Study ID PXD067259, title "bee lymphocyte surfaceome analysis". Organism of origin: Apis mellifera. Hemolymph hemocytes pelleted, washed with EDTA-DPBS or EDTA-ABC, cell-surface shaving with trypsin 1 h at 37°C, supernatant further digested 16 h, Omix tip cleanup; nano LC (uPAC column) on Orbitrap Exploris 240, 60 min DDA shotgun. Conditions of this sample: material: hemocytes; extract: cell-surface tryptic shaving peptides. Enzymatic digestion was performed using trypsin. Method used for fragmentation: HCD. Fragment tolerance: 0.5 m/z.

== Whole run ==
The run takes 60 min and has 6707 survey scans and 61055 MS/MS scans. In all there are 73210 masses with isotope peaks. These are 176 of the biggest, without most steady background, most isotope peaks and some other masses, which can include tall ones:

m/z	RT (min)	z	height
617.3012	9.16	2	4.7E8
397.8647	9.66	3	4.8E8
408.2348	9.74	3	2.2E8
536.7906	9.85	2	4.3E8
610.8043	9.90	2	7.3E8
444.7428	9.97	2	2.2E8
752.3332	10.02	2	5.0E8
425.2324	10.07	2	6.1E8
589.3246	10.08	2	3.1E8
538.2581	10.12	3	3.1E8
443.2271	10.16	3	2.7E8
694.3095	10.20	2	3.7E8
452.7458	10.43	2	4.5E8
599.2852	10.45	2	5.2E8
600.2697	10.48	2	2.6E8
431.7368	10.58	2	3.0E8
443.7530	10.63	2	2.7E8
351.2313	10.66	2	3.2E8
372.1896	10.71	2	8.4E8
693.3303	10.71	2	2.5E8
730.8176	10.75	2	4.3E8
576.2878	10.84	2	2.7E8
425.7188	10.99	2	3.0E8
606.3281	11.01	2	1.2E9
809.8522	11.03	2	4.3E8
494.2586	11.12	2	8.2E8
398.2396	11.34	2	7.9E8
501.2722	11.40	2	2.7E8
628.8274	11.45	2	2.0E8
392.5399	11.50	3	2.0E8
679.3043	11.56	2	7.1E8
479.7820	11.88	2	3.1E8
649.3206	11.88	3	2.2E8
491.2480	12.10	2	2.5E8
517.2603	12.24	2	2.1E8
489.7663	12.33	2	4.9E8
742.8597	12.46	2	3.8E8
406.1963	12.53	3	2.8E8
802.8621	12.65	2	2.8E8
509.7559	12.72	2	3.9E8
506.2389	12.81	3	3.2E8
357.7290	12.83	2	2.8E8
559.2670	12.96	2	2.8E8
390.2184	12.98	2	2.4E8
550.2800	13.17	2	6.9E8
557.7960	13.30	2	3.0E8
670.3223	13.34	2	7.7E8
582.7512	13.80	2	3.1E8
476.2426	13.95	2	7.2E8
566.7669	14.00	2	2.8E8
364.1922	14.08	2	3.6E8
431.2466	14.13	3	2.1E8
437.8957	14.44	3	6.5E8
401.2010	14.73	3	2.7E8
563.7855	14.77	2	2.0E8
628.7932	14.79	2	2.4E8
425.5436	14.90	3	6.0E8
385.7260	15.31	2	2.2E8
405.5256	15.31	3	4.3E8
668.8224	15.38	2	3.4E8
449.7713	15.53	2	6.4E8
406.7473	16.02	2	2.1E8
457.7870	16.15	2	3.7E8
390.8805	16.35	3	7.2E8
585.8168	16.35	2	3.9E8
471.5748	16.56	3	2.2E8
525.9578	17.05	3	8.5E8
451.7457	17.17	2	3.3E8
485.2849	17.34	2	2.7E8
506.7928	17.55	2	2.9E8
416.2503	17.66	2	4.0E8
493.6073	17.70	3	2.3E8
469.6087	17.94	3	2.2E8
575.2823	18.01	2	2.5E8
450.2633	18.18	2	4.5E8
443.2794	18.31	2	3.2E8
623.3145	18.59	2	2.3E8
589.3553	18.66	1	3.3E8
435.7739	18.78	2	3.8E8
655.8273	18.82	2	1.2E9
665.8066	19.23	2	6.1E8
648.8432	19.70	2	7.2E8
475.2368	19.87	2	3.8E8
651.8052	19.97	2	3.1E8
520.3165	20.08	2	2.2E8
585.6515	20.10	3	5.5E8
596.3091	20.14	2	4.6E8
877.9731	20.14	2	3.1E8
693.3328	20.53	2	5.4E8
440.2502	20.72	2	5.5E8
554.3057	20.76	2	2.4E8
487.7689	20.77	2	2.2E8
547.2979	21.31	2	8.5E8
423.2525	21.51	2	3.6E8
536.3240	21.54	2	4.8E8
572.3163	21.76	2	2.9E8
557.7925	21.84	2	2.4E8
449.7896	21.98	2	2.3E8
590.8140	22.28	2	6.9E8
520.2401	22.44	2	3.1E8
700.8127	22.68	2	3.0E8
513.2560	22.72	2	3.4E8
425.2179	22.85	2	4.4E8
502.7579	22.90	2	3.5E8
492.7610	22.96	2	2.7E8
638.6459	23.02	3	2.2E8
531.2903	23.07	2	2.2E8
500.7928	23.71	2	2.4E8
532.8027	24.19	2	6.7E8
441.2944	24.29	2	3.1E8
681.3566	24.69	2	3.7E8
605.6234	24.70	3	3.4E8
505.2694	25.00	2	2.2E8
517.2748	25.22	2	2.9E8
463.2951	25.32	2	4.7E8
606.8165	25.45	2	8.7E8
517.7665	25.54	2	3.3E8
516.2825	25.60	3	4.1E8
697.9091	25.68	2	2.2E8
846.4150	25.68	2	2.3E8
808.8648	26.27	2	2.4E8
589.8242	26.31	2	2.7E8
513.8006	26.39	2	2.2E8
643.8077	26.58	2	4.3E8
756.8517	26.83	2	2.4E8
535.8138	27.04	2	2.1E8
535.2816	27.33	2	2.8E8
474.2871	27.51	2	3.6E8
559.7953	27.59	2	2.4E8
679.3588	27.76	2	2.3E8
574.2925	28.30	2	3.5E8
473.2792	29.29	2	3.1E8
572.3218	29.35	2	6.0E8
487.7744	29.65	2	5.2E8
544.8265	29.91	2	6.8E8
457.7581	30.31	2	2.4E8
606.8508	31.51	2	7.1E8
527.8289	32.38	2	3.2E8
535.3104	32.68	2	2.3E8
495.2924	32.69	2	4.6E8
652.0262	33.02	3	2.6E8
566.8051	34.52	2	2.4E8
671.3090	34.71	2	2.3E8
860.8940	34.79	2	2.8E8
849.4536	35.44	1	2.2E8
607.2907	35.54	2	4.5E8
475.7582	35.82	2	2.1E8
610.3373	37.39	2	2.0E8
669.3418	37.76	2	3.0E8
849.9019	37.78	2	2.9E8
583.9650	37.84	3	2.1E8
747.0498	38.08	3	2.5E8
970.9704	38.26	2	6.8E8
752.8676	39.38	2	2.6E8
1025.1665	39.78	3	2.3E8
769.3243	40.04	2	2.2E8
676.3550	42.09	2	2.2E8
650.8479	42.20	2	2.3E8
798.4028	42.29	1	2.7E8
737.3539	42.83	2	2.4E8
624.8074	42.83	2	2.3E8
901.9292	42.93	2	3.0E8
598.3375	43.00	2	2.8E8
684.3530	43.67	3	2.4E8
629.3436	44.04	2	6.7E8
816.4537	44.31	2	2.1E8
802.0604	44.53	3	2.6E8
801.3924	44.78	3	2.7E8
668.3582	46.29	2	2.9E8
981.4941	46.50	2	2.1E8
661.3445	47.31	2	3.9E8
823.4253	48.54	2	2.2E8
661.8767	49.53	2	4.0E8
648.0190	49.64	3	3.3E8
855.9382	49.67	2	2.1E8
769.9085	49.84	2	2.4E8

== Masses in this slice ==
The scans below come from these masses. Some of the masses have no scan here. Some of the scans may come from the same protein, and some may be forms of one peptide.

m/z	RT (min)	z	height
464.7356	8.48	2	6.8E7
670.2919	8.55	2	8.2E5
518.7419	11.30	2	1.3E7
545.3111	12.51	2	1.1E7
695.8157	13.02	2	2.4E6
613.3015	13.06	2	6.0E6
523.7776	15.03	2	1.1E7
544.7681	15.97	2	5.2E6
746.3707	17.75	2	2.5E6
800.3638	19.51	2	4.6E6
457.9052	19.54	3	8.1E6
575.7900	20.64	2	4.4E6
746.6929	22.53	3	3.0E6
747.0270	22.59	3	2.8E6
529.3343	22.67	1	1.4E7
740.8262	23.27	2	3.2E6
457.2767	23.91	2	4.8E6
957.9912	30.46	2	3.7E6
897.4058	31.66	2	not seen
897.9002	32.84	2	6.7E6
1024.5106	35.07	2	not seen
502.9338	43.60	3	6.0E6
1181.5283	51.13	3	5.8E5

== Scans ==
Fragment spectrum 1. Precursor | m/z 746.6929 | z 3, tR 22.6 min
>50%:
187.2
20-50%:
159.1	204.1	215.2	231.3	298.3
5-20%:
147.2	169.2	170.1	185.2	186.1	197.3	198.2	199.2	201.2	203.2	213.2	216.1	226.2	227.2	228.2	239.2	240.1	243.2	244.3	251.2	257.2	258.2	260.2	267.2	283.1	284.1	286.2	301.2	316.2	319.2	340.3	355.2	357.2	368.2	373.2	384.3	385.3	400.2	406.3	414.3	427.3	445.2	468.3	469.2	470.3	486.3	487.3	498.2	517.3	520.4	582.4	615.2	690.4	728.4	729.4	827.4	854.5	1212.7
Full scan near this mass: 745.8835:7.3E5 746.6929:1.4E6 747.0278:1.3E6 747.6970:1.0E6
What it could be:
1. DVTELTTHEINTGHGNLSDGK, very high
Source protein: Centrosome-associated zinc finger protein CP190 (LOC102654083, A0A7M7MQG6)
Explained peaks: {"y1": 147.2, "a2": 187.2, "y2": 204.1, "b2": 215.2, "y5++": 260.2, "y3-H2O": 301.2, "b3": 316.2, "y3": 319.2, "y4": 406.3, "y8++": 414.3, "b4-H2O": 427.3, "b4": 445.2, "y7": 690.4, "y8": 827.4, "y12": 1212.7}

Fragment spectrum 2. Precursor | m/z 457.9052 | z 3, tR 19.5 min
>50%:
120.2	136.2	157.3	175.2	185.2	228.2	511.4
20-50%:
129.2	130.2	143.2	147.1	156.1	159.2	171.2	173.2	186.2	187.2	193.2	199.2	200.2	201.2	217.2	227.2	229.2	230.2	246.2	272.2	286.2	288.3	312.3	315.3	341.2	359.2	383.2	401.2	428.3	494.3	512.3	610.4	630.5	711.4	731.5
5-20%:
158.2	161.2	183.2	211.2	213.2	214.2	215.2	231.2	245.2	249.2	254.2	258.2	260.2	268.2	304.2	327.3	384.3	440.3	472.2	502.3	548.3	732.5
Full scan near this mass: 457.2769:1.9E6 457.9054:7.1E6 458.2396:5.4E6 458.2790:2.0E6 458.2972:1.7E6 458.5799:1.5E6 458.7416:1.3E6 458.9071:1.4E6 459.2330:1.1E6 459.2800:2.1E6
What it could be:
1. FPTSDITVQAHR, very high
Source protein: Centrosome-associated zinc finger protein CP190 (LOC102654083, A0A7M7MQG6)
Explained peaks: {"imm. F": 120.2, "y1": 175.2, "a2 or b4++": 217.2, "b2": 245.2, "y2": 312.3, "y3": 383.2, "y3 13C": 384.3, "y4-NH3": 494.3, "y4": 511.4, "y4 13C": 512.3, "b5": 548.3, "y5": 610.4, "y6": 711.4}

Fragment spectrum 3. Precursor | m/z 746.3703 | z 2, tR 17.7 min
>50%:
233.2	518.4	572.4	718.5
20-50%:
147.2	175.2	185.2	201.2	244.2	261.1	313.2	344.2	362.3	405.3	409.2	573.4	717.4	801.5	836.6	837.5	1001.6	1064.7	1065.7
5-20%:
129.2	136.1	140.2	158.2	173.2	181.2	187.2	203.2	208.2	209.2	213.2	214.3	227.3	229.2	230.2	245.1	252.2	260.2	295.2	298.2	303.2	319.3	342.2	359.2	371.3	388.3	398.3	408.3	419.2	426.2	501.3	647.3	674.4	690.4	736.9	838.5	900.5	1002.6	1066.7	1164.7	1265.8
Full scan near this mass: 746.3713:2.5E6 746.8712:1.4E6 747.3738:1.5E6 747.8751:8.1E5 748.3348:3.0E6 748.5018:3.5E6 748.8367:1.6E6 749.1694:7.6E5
What it could be:
1. ETPYTVNDPSQIK, very high
Source protein: Uncharacterized protein DDB_G0283697 isoform X1 (551555, A0A7M7R803)
Explained peaks: {"y1-H2O": 129.2, "imm. Y": 136.1, "y1": 147.2, "a2": 203.2, "b2-H2O": 213.2, "y2": 260.2, "y6++": 344.2, "y3-NH3": 371.3, "y3": 388.3, "y9++": 501.3, "y5": 572.4, "y5 13C": 573.4, "y7": 801.5, "y8": 900.5, "y9": 1001.6, "y9 13C": 1002.6, "y10": 1164.7}

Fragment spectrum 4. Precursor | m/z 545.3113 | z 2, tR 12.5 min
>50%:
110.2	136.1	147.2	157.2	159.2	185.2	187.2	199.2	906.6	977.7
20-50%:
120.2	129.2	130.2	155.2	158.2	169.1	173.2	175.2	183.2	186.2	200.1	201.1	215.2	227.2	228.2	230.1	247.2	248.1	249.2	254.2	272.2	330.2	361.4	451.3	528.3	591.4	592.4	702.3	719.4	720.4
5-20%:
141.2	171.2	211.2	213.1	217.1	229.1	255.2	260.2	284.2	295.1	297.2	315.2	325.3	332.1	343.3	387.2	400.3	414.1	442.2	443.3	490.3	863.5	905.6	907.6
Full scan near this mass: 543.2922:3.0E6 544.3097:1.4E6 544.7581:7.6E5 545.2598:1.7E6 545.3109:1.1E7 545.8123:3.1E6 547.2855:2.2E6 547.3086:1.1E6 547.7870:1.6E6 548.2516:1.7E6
What it could be:
1. IASVQTETIK, very high
Source protein: Uncharacterized protein DDB_G0283697 isoform X1 (551555, A0A7M7R803)
Explained peaks: {"y1-H2O": 129.2, "y1": 147.2, "a2": 157.2, "b2": 185.2, "b3-H2O": 254.2, "y2": 260.2, "b3": 272.2, "a4 or y3-H2O": 343.3, "y3": 361.4, "y4": 490.3, "y5": 591.4, "y6-NH3": 702.3, "y6": 719.4, "y8": 905.6}

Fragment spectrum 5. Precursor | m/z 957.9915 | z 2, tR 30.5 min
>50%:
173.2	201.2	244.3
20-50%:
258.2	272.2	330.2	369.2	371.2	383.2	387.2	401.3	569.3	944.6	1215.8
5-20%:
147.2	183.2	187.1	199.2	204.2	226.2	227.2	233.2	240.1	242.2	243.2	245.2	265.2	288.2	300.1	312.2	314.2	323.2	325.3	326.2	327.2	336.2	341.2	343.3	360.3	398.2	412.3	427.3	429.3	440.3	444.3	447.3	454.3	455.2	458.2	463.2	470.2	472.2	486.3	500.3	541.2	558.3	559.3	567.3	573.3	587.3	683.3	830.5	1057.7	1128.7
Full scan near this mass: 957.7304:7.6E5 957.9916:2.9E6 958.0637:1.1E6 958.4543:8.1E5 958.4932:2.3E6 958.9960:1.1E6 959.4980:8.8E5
What it could be:
1. SLEAADLSAINSGQNTVPK, very high
Source protein: Vesicle-fusing ATPase (725680, A0A7M7H034)
Explained peaks: {"y1": 147.2, "a2": 173.2, "b2-H2O": 183.2, "b2": 201.2, "y2-H2O": 226.2, "y2": 244.3, "b3-H2O": 312.2, "y3-H2O": 325.3, "b3": 330.2, "y3": 343.3, "b4-H2O": 383.2, "b4": 401.3, "y4-NH3": 427.3, "y4 or a5": 444.3, "b5-H2O": 454.3, "b5": 472.2, "y5": 558.3, "b6-H2O": 569.3, "b6": 587.3, "y8": 830.5, "y9": 944.6, "y10": 1057.7, "y11": 1128.7, "y12": 1215.8}

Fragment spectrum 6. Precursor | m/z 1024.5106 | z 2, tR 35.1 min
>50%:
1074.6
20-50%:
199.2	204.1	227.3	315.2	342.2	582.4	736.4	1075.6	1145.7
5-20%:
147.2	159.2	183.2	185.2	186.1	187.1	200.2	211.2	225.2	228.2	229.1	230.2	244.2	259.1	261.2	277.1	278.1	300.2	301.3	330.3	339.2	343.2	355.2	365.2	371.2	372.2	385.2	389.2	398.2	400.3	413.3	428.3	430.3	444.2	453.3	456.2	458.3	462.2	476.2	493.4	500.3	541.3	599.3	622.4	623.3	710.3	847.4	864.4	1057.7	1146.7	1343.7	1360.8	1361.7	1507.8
What it could be:
1. LLDAQFNTAPLQNEQSMK, very high
Source protein: Centrosome-associated zinc finger protein CP190 (LOC102654083, A0A7M7MQG6)
Explained peaks: {"y1": 147.2, "a2": 199.2, "b2": 227.3, "y2-NH3": 261.2, "y2": 278.1, "b3": 342.2, "y3": 365.2, "a4": 385.2, "b4": 413.3, "y4": 493.4, "b5": 541.3, "y5": 622.4, "y6": 736.4, "y7-NH3": 847.4, "y7": 864.4, "y9": 1074.6, "y9 13C": 1075.6, "y10": 1145.7, "y10 13C": 1146.7, "y12-NH3": 1343.7, "y12": 1360.8, "y12 13C": 1361.7, "y13": 1507.8}

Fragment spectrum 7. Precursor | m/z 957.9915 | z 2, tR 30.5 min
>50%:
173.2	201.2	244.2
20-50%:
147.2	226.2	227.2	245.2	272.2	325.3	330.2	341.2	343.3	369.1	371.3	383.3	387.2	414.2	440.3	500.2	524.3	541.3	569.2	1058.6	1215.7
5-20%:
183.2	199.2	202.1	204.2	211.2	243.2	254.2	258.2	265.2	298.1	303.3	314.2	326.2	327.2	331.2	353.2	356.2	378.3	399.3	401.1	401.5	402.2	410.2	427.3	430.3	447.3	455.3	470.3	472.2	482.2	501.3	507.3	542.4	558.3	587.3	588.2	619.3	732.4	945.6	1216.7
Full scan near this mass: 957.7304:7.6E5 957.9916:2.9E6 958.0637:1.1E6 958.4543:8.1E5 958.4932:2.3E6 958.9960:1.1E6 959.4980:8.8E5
Same precursor as scan 5 and at about the same time. Shared peaks include scan 5's b4, b5, b6, y1, y2, y3, y5 and y12.
What it could be:
1. SLEAADLSAINSGQNTVPK, very high
Source protein: Vesicle-fusing ATPase (725680, A0A7M7H034)
Explained peaks: {"y1": 147.2, "a2": 173.2, "b2-H2O": 183.2, "b2": 201.2, "y2-H2O": 226.2, "y2": 244.2, "y3-H2O": 325.3, "b3": 330.2, "y3": 343.3, "b4-H2O": 383.3, "b4": 401.1, "y4-NH3": 427.3, "b5": 472.2, "y5-NH3": 541.3, "y5": 558.3, "b6-H2O": 569.2, "b6": 587.3, "y12": 1215.7, "y12 13C": 1216.7}

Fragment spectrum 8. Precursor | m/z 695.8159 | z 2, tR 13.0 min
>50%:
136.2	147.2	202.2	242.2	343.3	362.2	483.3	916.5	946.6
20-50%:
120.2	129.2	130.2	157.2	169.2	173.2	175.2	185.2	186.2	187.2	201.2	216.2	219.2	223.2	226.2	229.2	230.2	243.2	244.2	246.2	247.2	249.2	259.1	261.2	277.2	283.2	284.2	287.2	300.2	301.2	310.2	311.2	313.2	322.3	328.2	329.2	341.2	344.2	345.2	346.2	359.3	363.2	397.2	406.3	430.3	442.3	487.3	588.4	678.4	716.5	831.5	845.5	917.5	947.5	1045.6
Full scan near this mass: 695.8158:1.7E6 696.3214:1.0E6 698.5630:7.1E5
What it could be:
1. SNGSVDGGETGPWK, very high
Source protein: Centrosome-associated zinc finger protein CP190 (LOC102654083, A0A7M7MQG6)
Explained peaks: {"y1-H2O": 129.2, "y1": 147.2, "b2-NH3": 185.2, "b2": 202.2, "b3": 259.1, "b4-H2O": 328.2, "b4": 346.2, "y3": 430.3, "y4": 487.3, "y5": 588.4, "y8": 831.5, "y9": 946.6, "y9 13C": 947.5, "y10": 1045.6}

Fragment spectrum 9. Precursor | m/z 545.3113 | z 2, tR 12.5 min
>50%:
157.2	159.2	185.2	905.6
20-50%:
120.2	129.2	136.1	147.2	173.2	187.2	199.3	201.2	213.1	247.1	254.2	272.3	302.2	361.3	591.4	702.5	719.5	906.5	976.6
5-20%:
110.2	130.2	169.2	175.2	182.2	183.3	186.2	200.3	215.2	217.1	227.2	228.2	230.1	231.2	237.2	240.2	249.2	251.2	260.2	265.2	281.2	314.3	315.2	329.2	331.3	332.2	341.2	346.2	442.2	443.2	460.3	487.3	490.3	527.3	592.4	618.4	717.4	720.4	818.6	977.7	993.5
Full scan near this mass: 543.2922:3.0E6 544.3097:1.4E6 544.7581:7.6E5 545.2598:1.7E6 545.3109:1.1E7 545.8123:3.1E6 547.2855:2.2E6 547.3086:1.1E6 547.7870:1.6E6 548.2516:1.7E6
The same precursor as scan 4 and at about the same time. Shared peaks include that scan's b3, y1, y2, y3, y4, y5, y6 and y8.
What it could be:
1. IASVQTETIK, very high
Source protein: Uncharacterized protein DDB_G0283697 isoform X1 (551555, A0A7M7R803)
Explained peaks: {"y1-H2O": 129.2, "y1": 147.2, "a2": 157.2, "b2": 185.2, "b3-H2O": 254.2, "y2": 260.2, "b3": 272.3, "y3": 361.3, "y4": 490.3, "y5": 591.4, "y5 13C": 592.4, "y6-NH3": 702.5, "y6": 719.5, "y6 13C": 720.4, "y7": 818.6, "y8": 905.6, "y8 13C": 906.5, "y9": 976.6, "y9 13C": 977.7}

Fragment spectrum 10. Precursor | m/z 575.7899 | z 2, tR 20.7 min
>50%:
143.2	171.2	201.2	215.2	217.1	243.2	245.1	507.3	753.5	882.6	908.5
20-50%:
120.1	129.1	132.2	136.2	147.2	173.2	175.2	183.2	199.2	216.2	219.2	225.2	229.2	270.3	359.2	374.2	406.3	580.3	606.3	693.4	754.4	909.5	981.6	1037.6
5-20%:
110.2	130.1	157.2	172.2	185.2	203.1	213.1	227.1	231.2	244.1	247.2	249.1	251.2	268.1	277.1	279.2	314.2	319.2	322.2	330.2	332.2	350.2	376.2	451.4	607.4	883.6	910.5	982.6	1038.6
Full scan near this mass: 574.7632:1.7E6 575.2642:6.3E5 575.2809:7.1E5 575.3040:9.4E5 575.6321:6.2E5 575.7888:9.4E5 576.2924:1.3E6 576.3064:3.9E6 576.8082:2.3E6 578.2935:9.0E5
What it could be:
1. IESQLEEFR, very high
Source protein: Uncharacterized protein DDB_G0283697 isoform X1 (551555, A0A7M7R803)
Explained peaks: {"imm. F": 120.1, "y1-H2O": 157.2, "y1": 175.2, "a2": 215.2, "b2-H2O": 225.2, "b2": 243.2, "y2": 322.2, "b3": 330.2, "y3": 451.4, "y4": 580.3, "y5": 693.4, "y7": 908.5, "y7 13C": 909.5, "y8": 1037.6, "y8 13C": 1038.6}

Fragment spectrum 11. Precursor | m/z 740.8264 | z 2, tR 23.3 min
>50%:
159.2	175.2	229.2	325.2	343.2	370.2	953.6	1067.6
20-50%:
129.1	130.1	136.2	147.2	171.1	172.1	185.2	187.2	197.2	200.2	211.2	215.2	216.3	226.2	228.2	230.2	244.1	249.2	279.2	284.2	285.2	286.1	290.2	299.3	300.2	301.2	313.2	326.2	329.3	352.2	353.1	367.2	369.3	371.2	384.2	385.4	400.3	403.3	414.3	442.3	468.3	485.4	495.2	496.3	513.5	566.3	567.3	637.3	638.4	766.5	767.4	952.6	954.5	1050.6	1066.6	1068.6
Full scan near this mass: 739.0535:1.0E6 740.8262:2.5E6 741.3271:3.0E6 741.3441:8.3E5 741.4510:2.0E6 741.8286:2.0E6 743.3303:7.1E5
What it could be:
1. GNGWNGEEAYLDR, very high
Source protein: Cytochrome c oxidase subunit 4 (412396, A0A7M7LQ69)
Explained peaks: {"imm. Y": 136.2, "imm. W": 159.2, "b2": 172.1, "y1": 175.2, "b3-H2O": 211.2, "b3": 229.2, "y2": 290.2, "y3": 403.3, "y4": 566.3, "y5": 637.3, "y6": 766.5, "y8": 952.6, "y9": 1066.6}

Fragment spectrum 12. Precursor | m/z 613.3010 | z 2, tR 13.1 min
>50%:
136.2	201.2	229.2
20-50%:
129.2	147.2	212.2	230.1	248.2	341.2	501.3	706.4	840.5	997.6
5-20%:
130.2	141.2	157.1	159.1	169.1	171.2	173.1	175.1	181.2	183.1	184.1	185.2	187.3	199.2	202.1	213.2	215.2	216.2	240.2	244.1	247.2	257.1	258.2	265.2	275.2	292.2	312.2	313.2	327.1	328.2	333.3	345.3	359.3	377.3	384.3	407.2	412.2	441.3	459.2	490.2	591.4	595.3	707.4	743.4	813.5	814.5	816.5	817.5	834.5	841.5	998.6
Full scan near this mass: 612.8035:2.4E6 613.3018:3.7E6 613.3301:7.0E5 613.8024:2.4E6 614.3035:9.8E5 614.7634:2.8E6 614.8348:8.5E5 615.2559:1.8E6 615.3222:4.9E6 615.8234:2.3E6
What it could be:
1. VEYQDTLETK, very high
Source protein: Uncharacterized protein DDB_G0283697 isoform X1 (551555, A0A7M7R803)
Explained peaks: {"y1-H2O": 129.2, "imm. Y": 136.2, "y1": 147.2, "a2": 201.2, "b2": 229.2, "y2": 248.2, "y3": 377.3, "y4": 490.2, "y5": 591.4, "y6": 706.4, "y6 13C": 707.4, "y7-NH3": 817.5, "y7": 834.5, "y8": 997.6, "y8 13C": 998.6}

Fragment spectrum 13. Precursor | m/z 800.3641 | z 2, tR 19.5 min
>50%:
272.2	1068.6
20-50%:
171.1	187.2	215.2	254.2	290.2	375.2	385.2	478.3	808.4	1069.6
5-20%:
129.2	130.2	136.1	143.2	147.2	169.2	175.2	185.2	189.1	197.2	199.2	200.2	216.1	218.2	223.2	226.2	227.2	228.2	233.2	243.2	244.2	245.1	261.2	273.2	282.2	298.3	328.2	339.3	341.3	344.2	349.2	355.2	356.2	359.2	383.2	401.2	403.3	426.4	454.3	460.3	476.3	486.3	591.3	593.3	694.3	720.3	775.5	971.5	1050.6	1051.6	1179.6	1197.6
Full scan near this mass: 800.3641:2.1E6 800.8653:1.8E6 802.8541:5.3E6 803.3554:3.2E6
What it could be:
1. STTLEPYNTDEMAK, very high
Source protein: Vesicle-fusing ATPase (725680, A0A7M7H034)
Explained peaks: {"y1-H2O": 129.2, "imm. Y": 136.1, "y1": 147.2, "b2-H2O": 171.1, "b2": 189.1, "y2-H2O": 200.2, "y2": 218.2, "b3-H2O": 272.2, "b3": 290.2, "y3": 349.2, "a4": 375.2, "b4-H2O": 385.2, "b4": 403.3, "y4-H2O": 460.3, "y4": 478.3, "y8++": 486.3, "y5": 593.3, "y6": 694.3, "y7": 808.4, "y8": 971.5, "y9-H2O": 1050.6, "y9": 1068.6, "y9 13C": 1069.6, "y10-H2O": 1179.6, "y10": 1197.6}

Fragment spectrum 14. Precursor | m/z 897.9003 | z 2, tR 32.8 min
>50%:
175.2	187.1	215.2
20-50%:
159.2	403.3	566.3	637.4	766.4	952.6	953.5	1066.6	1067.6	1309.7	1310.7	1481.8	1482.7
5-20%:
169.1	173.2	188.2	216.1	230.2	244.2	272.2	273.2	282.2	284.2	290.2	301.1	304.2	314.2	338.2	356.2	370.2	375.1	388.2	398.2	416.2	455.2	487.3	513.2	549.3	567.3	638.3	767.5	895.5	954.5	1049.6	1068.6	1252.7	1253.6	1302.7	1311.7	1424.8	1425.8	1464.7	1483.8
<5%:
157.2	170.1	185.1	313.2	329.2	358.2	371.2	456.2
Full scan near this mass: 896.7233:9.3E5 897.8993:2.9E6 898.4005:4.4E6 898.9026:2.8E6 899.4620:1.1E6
Compared with scan 11, this peptide measures about 314.15 Da heavier. Shared peaks include scan 11's y1, y2, y3, y4, y5, y6, y8 and y9.
What it could be:
1. DVVGN[Deamidated]GWNGEEAYLDR, moderate
2. DVVGNGWN[Deamidated]GEEAYLDR, very low
Source protein: Cytochrome c oxidase subunit 4 (412396, A0A7M7LQ69)
Explained peaks, taking the likeliest candidate: {"y1-H2O": 157.2, "imm. W": 159.2, "y1": 175.2, "a2": 187.1, "b2": 215.2, "y2-H2O": 272.2, "y2": 290.2, "b3": 314.2, "y3": 403.3, "y4-NH3": 549.3, "y4": 566.3, "y4 13C": 567.3, "y5": 637.4, "y5 13C": 638.3, "y6": 766.4, "y6 13C": 767.5, "y7": 895.5, "y8": 952.6, "y8 13C": 953.5, "y9-NH3": 1049.6, "y9": 1066.6, "y9 13C": 1067.6, "y10": 1252.7, "y10 13C": 1253.6, "y11": 1309.7, "y11 13C": 1310.7, "y12": 1424.8, "y12 13C": 1425.8, "y13-NH3": 1464.7, "y13": 1481.8, "y13 13C": 1482.7}

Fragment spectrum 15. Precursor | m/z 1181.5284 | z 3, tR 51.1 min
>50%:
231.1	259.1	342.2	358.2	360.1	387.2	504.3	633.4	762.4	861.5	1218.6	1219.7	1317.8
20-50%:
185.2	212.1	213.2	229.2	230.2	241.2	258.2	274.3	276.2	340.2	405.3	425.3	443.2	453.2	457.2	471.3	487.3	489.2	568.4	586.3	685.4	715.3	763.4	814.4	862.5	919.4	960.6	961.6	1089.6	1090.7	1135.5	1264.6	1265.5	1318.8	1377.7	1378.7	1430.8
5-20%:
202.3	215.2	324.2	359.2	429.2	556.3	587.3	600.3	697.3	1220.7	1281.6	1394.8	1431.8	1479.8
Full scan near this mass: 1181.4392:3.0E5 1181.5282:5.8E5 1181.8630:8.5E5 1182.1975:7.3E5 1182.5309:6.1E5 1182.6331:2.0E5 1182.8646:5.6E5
What it could be:
1. QTYENYHSEELTEETEEIVEEVVEEVEEK, very high
Source protein: Centrosome-associated zinc finger protein CP190 (LOC102654083, A0A7M7MQG6)
Explained peaks: {"a2": 202.3, "b2-H2O": 212.1, "b2-NH3": 213.2, "y2-H2O": 258.2, "y2": 276.2, "y3": 405.3, "y4-NH3": 487.3, "y4": 504.3, "y5": 633.4, "y6": 762.4, "y6 13C": 763.4, "y7": 861.5, "y7 13C": 862.5, "y8": 960.6, "y8 13C": 961.6, "y9": 1089.6, "y9 13C": 1090.7, "b9-NH3": 1135.5, "y10": 1218.6, "y10 13C": 1219.7, "b10-NH3": 1264.6, "b10-NH3 13C": 1265.5, "b10": 1281.6, "y11": 1317.8, "y11 13C": 1318.8, "b11": 1394.8, "y12": 1430.8, "y12 13C": 1431.8}

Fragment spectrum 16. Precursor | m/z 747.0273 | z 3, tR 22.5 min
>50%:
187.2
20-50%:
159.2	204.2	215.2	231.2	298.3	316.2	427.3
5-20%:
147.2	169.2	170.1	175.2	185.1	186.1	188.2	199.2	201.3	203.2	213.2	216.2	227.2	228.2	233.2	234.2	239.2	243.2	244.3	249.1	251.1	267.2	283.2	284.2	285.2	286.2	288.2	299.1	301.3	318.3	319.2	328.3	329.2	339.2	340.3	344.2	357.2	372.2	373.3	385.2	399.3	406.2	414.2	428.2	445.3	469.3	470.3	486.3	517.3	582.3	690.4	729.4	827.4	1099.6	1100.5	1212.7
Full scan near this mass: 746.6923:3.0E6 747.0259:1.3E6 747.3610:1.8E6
What it could be:
1. DVTELTTHEINTGHGNLSDGK as its M+1 isotope, very high
Source protein: Centrosome-associated zinc finger protein CP190 (LOC102654083, A0A7M7MQG6)
Explained peaks: {"y1": 147.2, "a2": 187.2, "y2": 204.2, "b2": 215.2, "a3": 288.2, "b3-H2O": 298.3, "y3-H2O": 301.3, "b3": 316.2, "y3": 319.2, "y4": 406.2, "y8++": 414.2, "b4-H2O": 427.3, "b4": 445.3, "y7": 690.4, "y8": 827.4, "y11": 1099.6, "y12": 1212.7}

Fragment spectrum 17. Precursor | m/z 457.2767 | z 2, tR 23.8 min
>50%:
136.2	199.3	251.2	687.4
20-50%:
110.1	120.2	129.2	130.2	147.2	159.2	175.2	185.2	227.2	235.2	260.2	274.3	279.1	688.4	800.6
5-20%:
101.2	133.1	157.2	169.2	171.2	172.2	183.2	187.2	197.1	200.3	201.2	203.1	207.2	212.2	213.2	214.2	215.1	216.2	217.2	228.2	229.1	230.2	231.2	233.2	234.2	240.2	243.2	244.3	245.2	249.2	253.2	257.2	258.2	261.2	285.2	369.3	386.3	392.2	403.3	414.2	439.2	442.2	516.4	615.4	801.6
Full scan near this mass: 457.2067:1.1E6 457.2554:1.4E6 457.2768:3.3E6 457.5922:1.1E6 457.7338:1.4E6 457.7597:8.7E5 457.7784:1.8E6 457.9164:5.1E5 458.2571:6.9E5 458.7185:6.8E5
What it could be:
1. LLGNLEVR, high
2. IGNLLLDR, very low
Source protein: Uncharacterized protein DDB_G0283697 isoform X1 (551555, A0A7M7R803)
Explained peaks, taking the likeliest candidate: {"y1-H2O": 157.2, "y1": 175.2, "a2": 199.3, "b2": 227.2, "y2-NH3": 257.2, "y2": 274.3, "y3-NH3": 386.3, "y3": 403.3, "y4": 516.4, "y6": 687.4, "y6 13C": 688.4, "y7": 800.6, "y7 13C": 801.6}

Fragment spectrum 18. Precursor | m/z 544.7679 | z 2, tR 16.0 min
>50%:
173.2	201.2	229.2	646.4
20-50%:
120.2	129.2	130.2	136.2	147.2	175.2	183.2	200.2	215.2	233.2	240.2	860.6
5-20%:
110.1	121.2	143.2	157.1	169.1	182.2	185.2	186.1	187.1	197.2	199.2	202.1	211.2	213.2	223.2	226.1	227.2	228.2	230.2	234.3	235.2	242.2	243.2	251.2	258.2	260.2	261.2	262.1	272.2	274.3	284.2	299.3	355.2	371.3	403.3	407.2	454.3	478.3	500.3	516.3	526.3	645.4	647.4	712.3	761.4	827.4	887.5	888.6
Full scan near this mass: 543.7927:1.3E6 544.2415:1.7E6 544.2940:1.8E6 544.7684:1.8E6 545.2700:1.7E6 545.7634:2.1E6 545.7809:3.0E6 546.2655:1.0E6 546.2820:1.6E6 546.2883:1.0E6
What it could be:
1. VEVDPAAMEK, very high
Source protein: Vesicle-fusing ATPase (725680, A0A7M7H034)
Explained peaks: {"y1-H2O": 129.2, "y1": 147.2, "a2": 201.2, "b2-H2O": 211.2, "b2": 229.2, "y2-H2O": 258.2, "y3": 407.2, "y4": 478.3, "y6": 646.4, "y6 13C": 647.4, "y7": 761.4, "y8": 860.6}

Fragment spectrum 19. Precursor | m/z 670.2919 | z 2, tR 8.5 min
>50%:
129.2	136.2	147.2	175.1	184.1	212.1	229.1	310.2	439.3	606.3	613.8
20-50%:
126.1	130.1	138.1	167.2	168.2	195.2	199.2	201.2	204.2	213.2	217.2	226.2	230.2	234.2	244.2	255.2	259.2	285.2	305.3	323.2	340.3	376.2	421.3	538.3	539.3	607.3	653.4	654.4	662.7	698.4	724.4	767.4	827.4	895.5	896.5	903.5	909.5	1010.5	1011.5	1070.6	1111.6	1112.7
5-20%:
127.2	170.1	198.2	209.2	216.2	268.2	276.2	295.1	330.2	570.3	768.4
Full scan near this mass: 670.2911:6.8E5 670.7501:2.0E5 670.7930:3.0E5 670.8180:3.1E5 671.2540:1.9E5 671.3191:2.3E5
What it could be:
1. NNTDGANDVEYK, very high
Source protein: Uncharacterized protein DDB_G0283697 isoform X1 (551555, A0A7M7R803)
Explained peaks: {"y1-H2O": 129.2, "imm. Y": 136.2, "y1": 147.2, "a2": 201.2, "b2-NH3": 212.1, "b2": 229.1, "y2": 310.2, "b3": 330.2, "y3": 439.3, "y4": 538.3, "y5": 653.4, "y6": 767.4, "y6 13C": 768.4, "y8": 895.5, "y8 13C": 896.5, "y9": 1010.5, "y10": 1111.6, "y10 13C": 1112.7}

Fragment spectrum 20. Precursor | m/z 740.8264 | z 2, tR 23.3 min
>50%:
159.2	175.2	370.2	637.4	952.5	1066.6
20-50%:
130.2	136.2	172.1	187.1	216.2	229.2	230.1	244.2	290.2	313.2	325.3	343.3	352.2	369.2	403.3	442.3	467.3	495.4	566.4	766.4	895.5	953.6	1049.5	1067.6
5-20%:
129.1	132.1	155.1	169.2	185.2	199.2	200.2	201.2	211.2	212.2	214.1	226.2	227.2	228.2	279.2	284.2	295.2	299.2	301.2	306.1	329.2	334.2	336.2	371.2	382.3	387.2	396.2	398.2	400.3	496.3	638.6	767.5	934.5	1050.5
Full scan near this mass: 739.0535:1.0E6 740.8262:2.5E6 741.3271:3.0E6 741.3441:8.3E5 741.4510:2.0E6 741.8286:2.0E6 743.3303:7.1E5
The same precursor as scan 11 and at about the same time. The peaks in common include scan 11's y1, y2, y3, y4, y5, y6, y8 and y9.
What it could be:
1. GNGWNGEEAYLDR, very high
Source protein: Cytochrome c oxidase subunit 4 (412396, A0A7M7LQ69)
Explained peaks: {"imm. Y": 136.2, "b2-NH3": 155.1, "imm. W": 159.2, "b2": 172.1, "y1": 175.2, "b3-H2O": 211.2, "b3-NH3": 212.2, "b3": 229.2, "y2": 290.2, "a4": 387.2, "b4-NH3": 398.2, "y3": 403.3, "y4": 566.4, "y5": 637.4, "y5 13C": 638.6, "y6": 766.4, "y6 13C": 767.5, "y7": 895.5, "y8-H2O": 934.5, "y8": 952.5, "y8 13C": 953.6, "y9-NH3": 1049.5, "y9-NH3 13C": 1050.5, "y9": 1066.6, "y9 13C": 1067.6}

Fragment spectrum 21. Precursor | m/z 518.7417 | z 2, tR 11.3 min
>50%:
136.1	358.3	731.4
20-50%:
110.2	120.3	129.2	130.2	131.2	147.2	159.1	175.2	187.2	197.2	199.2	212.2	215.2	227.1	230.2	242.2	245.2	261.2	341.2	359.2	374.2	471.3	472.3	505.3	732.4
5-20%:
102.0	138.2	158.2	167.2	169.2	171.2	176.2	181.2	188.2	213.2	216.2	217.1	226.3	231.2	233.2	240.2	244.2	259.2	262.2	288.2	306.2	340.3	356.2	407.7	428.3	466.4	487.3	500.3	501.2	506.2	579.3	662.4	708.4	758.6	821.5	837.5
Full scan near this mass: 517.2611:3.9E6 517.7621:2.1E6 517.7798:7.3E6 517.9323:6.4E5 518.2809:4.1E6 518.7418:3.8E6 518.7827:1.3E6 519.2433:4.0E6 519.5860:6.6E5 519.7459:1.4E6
What it could be:
1. SAM[Oxidation]PEFPNK, very high
Source protein: Cytochrome c oxidase subunit 4 (412396, A0A7M7LQ69)
Explained peaks: {"imm. F": 120.3, "y1-H2O": 129.2, "a2": 131.2, "y1": 147.2, "b2": 159.1, "y2-NH3": 244.2, "y2": 261.2, "b3-H2O": 288.2, "b3": 306.2, "y3-H2O": 340.3, "y3-NH3": 341.2, "y3": 358.3, "y3 13C": 359.2, "y4": 505.3, "y4 13C": 506.2, "y6": 731.4, "y6 13C": 732.4}

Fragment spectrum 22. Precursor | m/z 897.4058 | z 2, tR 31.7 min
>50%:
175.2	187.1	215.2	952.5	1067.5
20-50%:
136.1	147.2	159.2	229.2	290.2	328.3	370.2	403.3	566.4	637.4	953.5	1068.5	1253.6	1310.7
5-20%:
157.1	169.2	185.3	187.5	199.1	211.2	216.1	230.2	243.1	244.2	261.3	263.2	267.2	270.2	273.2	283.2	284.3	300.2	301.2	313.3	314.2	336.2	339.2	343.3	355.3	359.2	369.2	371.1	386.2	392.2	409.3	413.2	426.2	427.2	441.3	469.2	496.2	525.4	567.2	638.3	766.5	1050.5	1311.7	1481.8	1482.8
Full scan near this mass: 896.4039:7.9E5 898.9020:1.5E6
Relative to scan 11, this peptide measures about 313.16 Da heavier. The peaks in common include scan 11's y1, y2, y3, y4, y5, y6 and y8.
What it could be:
1. DVVGNGWNGEEAYLDR, very high
Source protein: Cytochrome c oxidase subunit 4 (412396, A0A7M7LQ69)
Explained peaks: {"imm. Y": 136.1, "y1-H2O": 157.1, "imm. W": 159.2, "y1": 175.2, "a2": 187.1, "b2": 215.2, "y2-NH3": 273.2, "y2": 290.2, "b3": 314.2, "a4": 343.3, "y3-NH3": 386.2, "y3": 403.3, "b6-NH3": 525.4, "y4": 566.4, "y5": 637.4, "y5 13C": 638.3, "y6": 766.5, "y8": 952.5, "y8 13C": 953.5}

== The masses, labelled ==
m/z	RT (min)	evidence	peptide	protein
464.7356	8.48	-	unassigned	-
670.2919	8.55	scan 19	NNTDGANDVEYK	Uncharacterized protein DDB_G0283697 isoform X1 (A0A7M7R803)
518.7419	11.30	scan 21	SAM[Oxidation]PEFPNK	Cytochrome c oxidase subunit 4 (A0A7M7LQ69)
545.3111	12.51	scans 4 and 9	IASVQTETIK	Uncharacterized protein DDB_G0283697 isoform X1 (A0A7M7R803)
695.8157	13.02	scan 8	SNGSVDGGETGPWK	Centrosome-associated zinc finger protein CP190 (A0A7M7MQG6)
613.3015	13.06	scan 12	VEYQDTLETK	Uncharacterized protein DDB_G0283697 isoform X1 (A0A7M7R803)
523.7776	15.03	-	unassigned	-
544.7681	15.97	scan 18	VEVDPAAMEK	Vesicle-fusing ATPase (A0A7M7H034)
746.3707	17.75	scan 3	ETPYTVNDPSQIK	Uncharacterized protein DDB_G0283697 isoform X1 (A0A7M7R803)
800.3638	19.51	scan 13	STTLEPYNTDEMAK	Vesicle-fusing ATPase (A0A7M7H034)
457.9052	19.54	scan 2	FPTSDITVQAHR	Centrosome-associated zinc finger protein CP190 (A0A7M7MQG6)
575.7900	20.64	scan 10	IESQLEEFR	Uncharacterized protein DDB_G0283697 isoform X1 (A0A7M7R803)
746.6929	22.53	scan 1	DVTELTTHEINTGHGNLSDGK	Centrosome-associated zinc finger protein CP190 (A0A7M7MQG6)
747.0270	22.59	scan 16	DVTELTTHEINTGHGNLSDGK as its M+1 isotope	Centrosome-associated zinc finger protein CP190 (A0A7M7MQG6)
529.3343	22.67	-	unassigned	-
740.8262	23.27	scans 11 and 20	GNGWNGEEAYLDR	Cytochrome c oxidase subunit 4 (A0A7M7LQ69)
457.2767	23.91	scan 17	LLGNLEVR	Uncharacterized protein DDB_G0283697 isoform X1 (A0A7M7R803)
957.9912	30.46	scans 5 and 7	SLEAADLSAINSGQNTVPK	Vesicle-fusing ATPase (A0A7M7H034)
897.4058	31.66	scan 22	DVVGNGWNGEEAYLDR	Cytochrome c oxidase subunit 4 (A0A7M7LQ69)
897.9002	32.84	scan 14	DVVGN[Deamidated]GWNGEEAYLDR (site uncertain)	Cytochrome c oxidase subunit 4 (A0A7M7LQ69)
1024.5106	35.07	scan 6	LLDAQFNTAPLQNEQSMK	Centrosome-associated zinc finger protein CP190 (A0A7M7MQG6)
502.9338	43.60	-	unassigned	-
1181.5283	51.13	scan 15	QTYENYHSEELTEETEEIVEEVVEEVEEK	Centrosome-associated zinc finger protein CP190 (A0A7M7MQG6)

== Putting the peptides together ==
- Scans 1, 2, 6, 8, 15 and 16: 5 peptides of Centrosome-associated zinc finger protein CP190 (LOC102654083, A0A7M7MQG6). These scans cover residues 47-58, 134-151, 422-435, 549-569 and 732-760 of its 855 residues.
- Scans 3, 4, 9, 10, 12, 17 and 19: 6 peptides of Uncharacterized protein DDB_G0283697 isoform X1 (551555, A0A7M7R803). These scans cover residues 404-413, 585-594, 758-769, 855-862, 1188-1200 and 1229-1237 of its 1263 residues.
- Scans 5, 7, 13 and 18: 3 peptides of Vesicle-fusing ATPase (725680, A0A7M7H034). These scans cover residues 109-122, 155-173 and 466-475 of its 743 residues.
- Scans 11, 14, 20, 21 and 22: 3 peptides of Cytochrome c oxidase subunit 4 (412396, A0A7M7LQ69). These scans cover residues 22-30 and 35-50 of its 168 residues.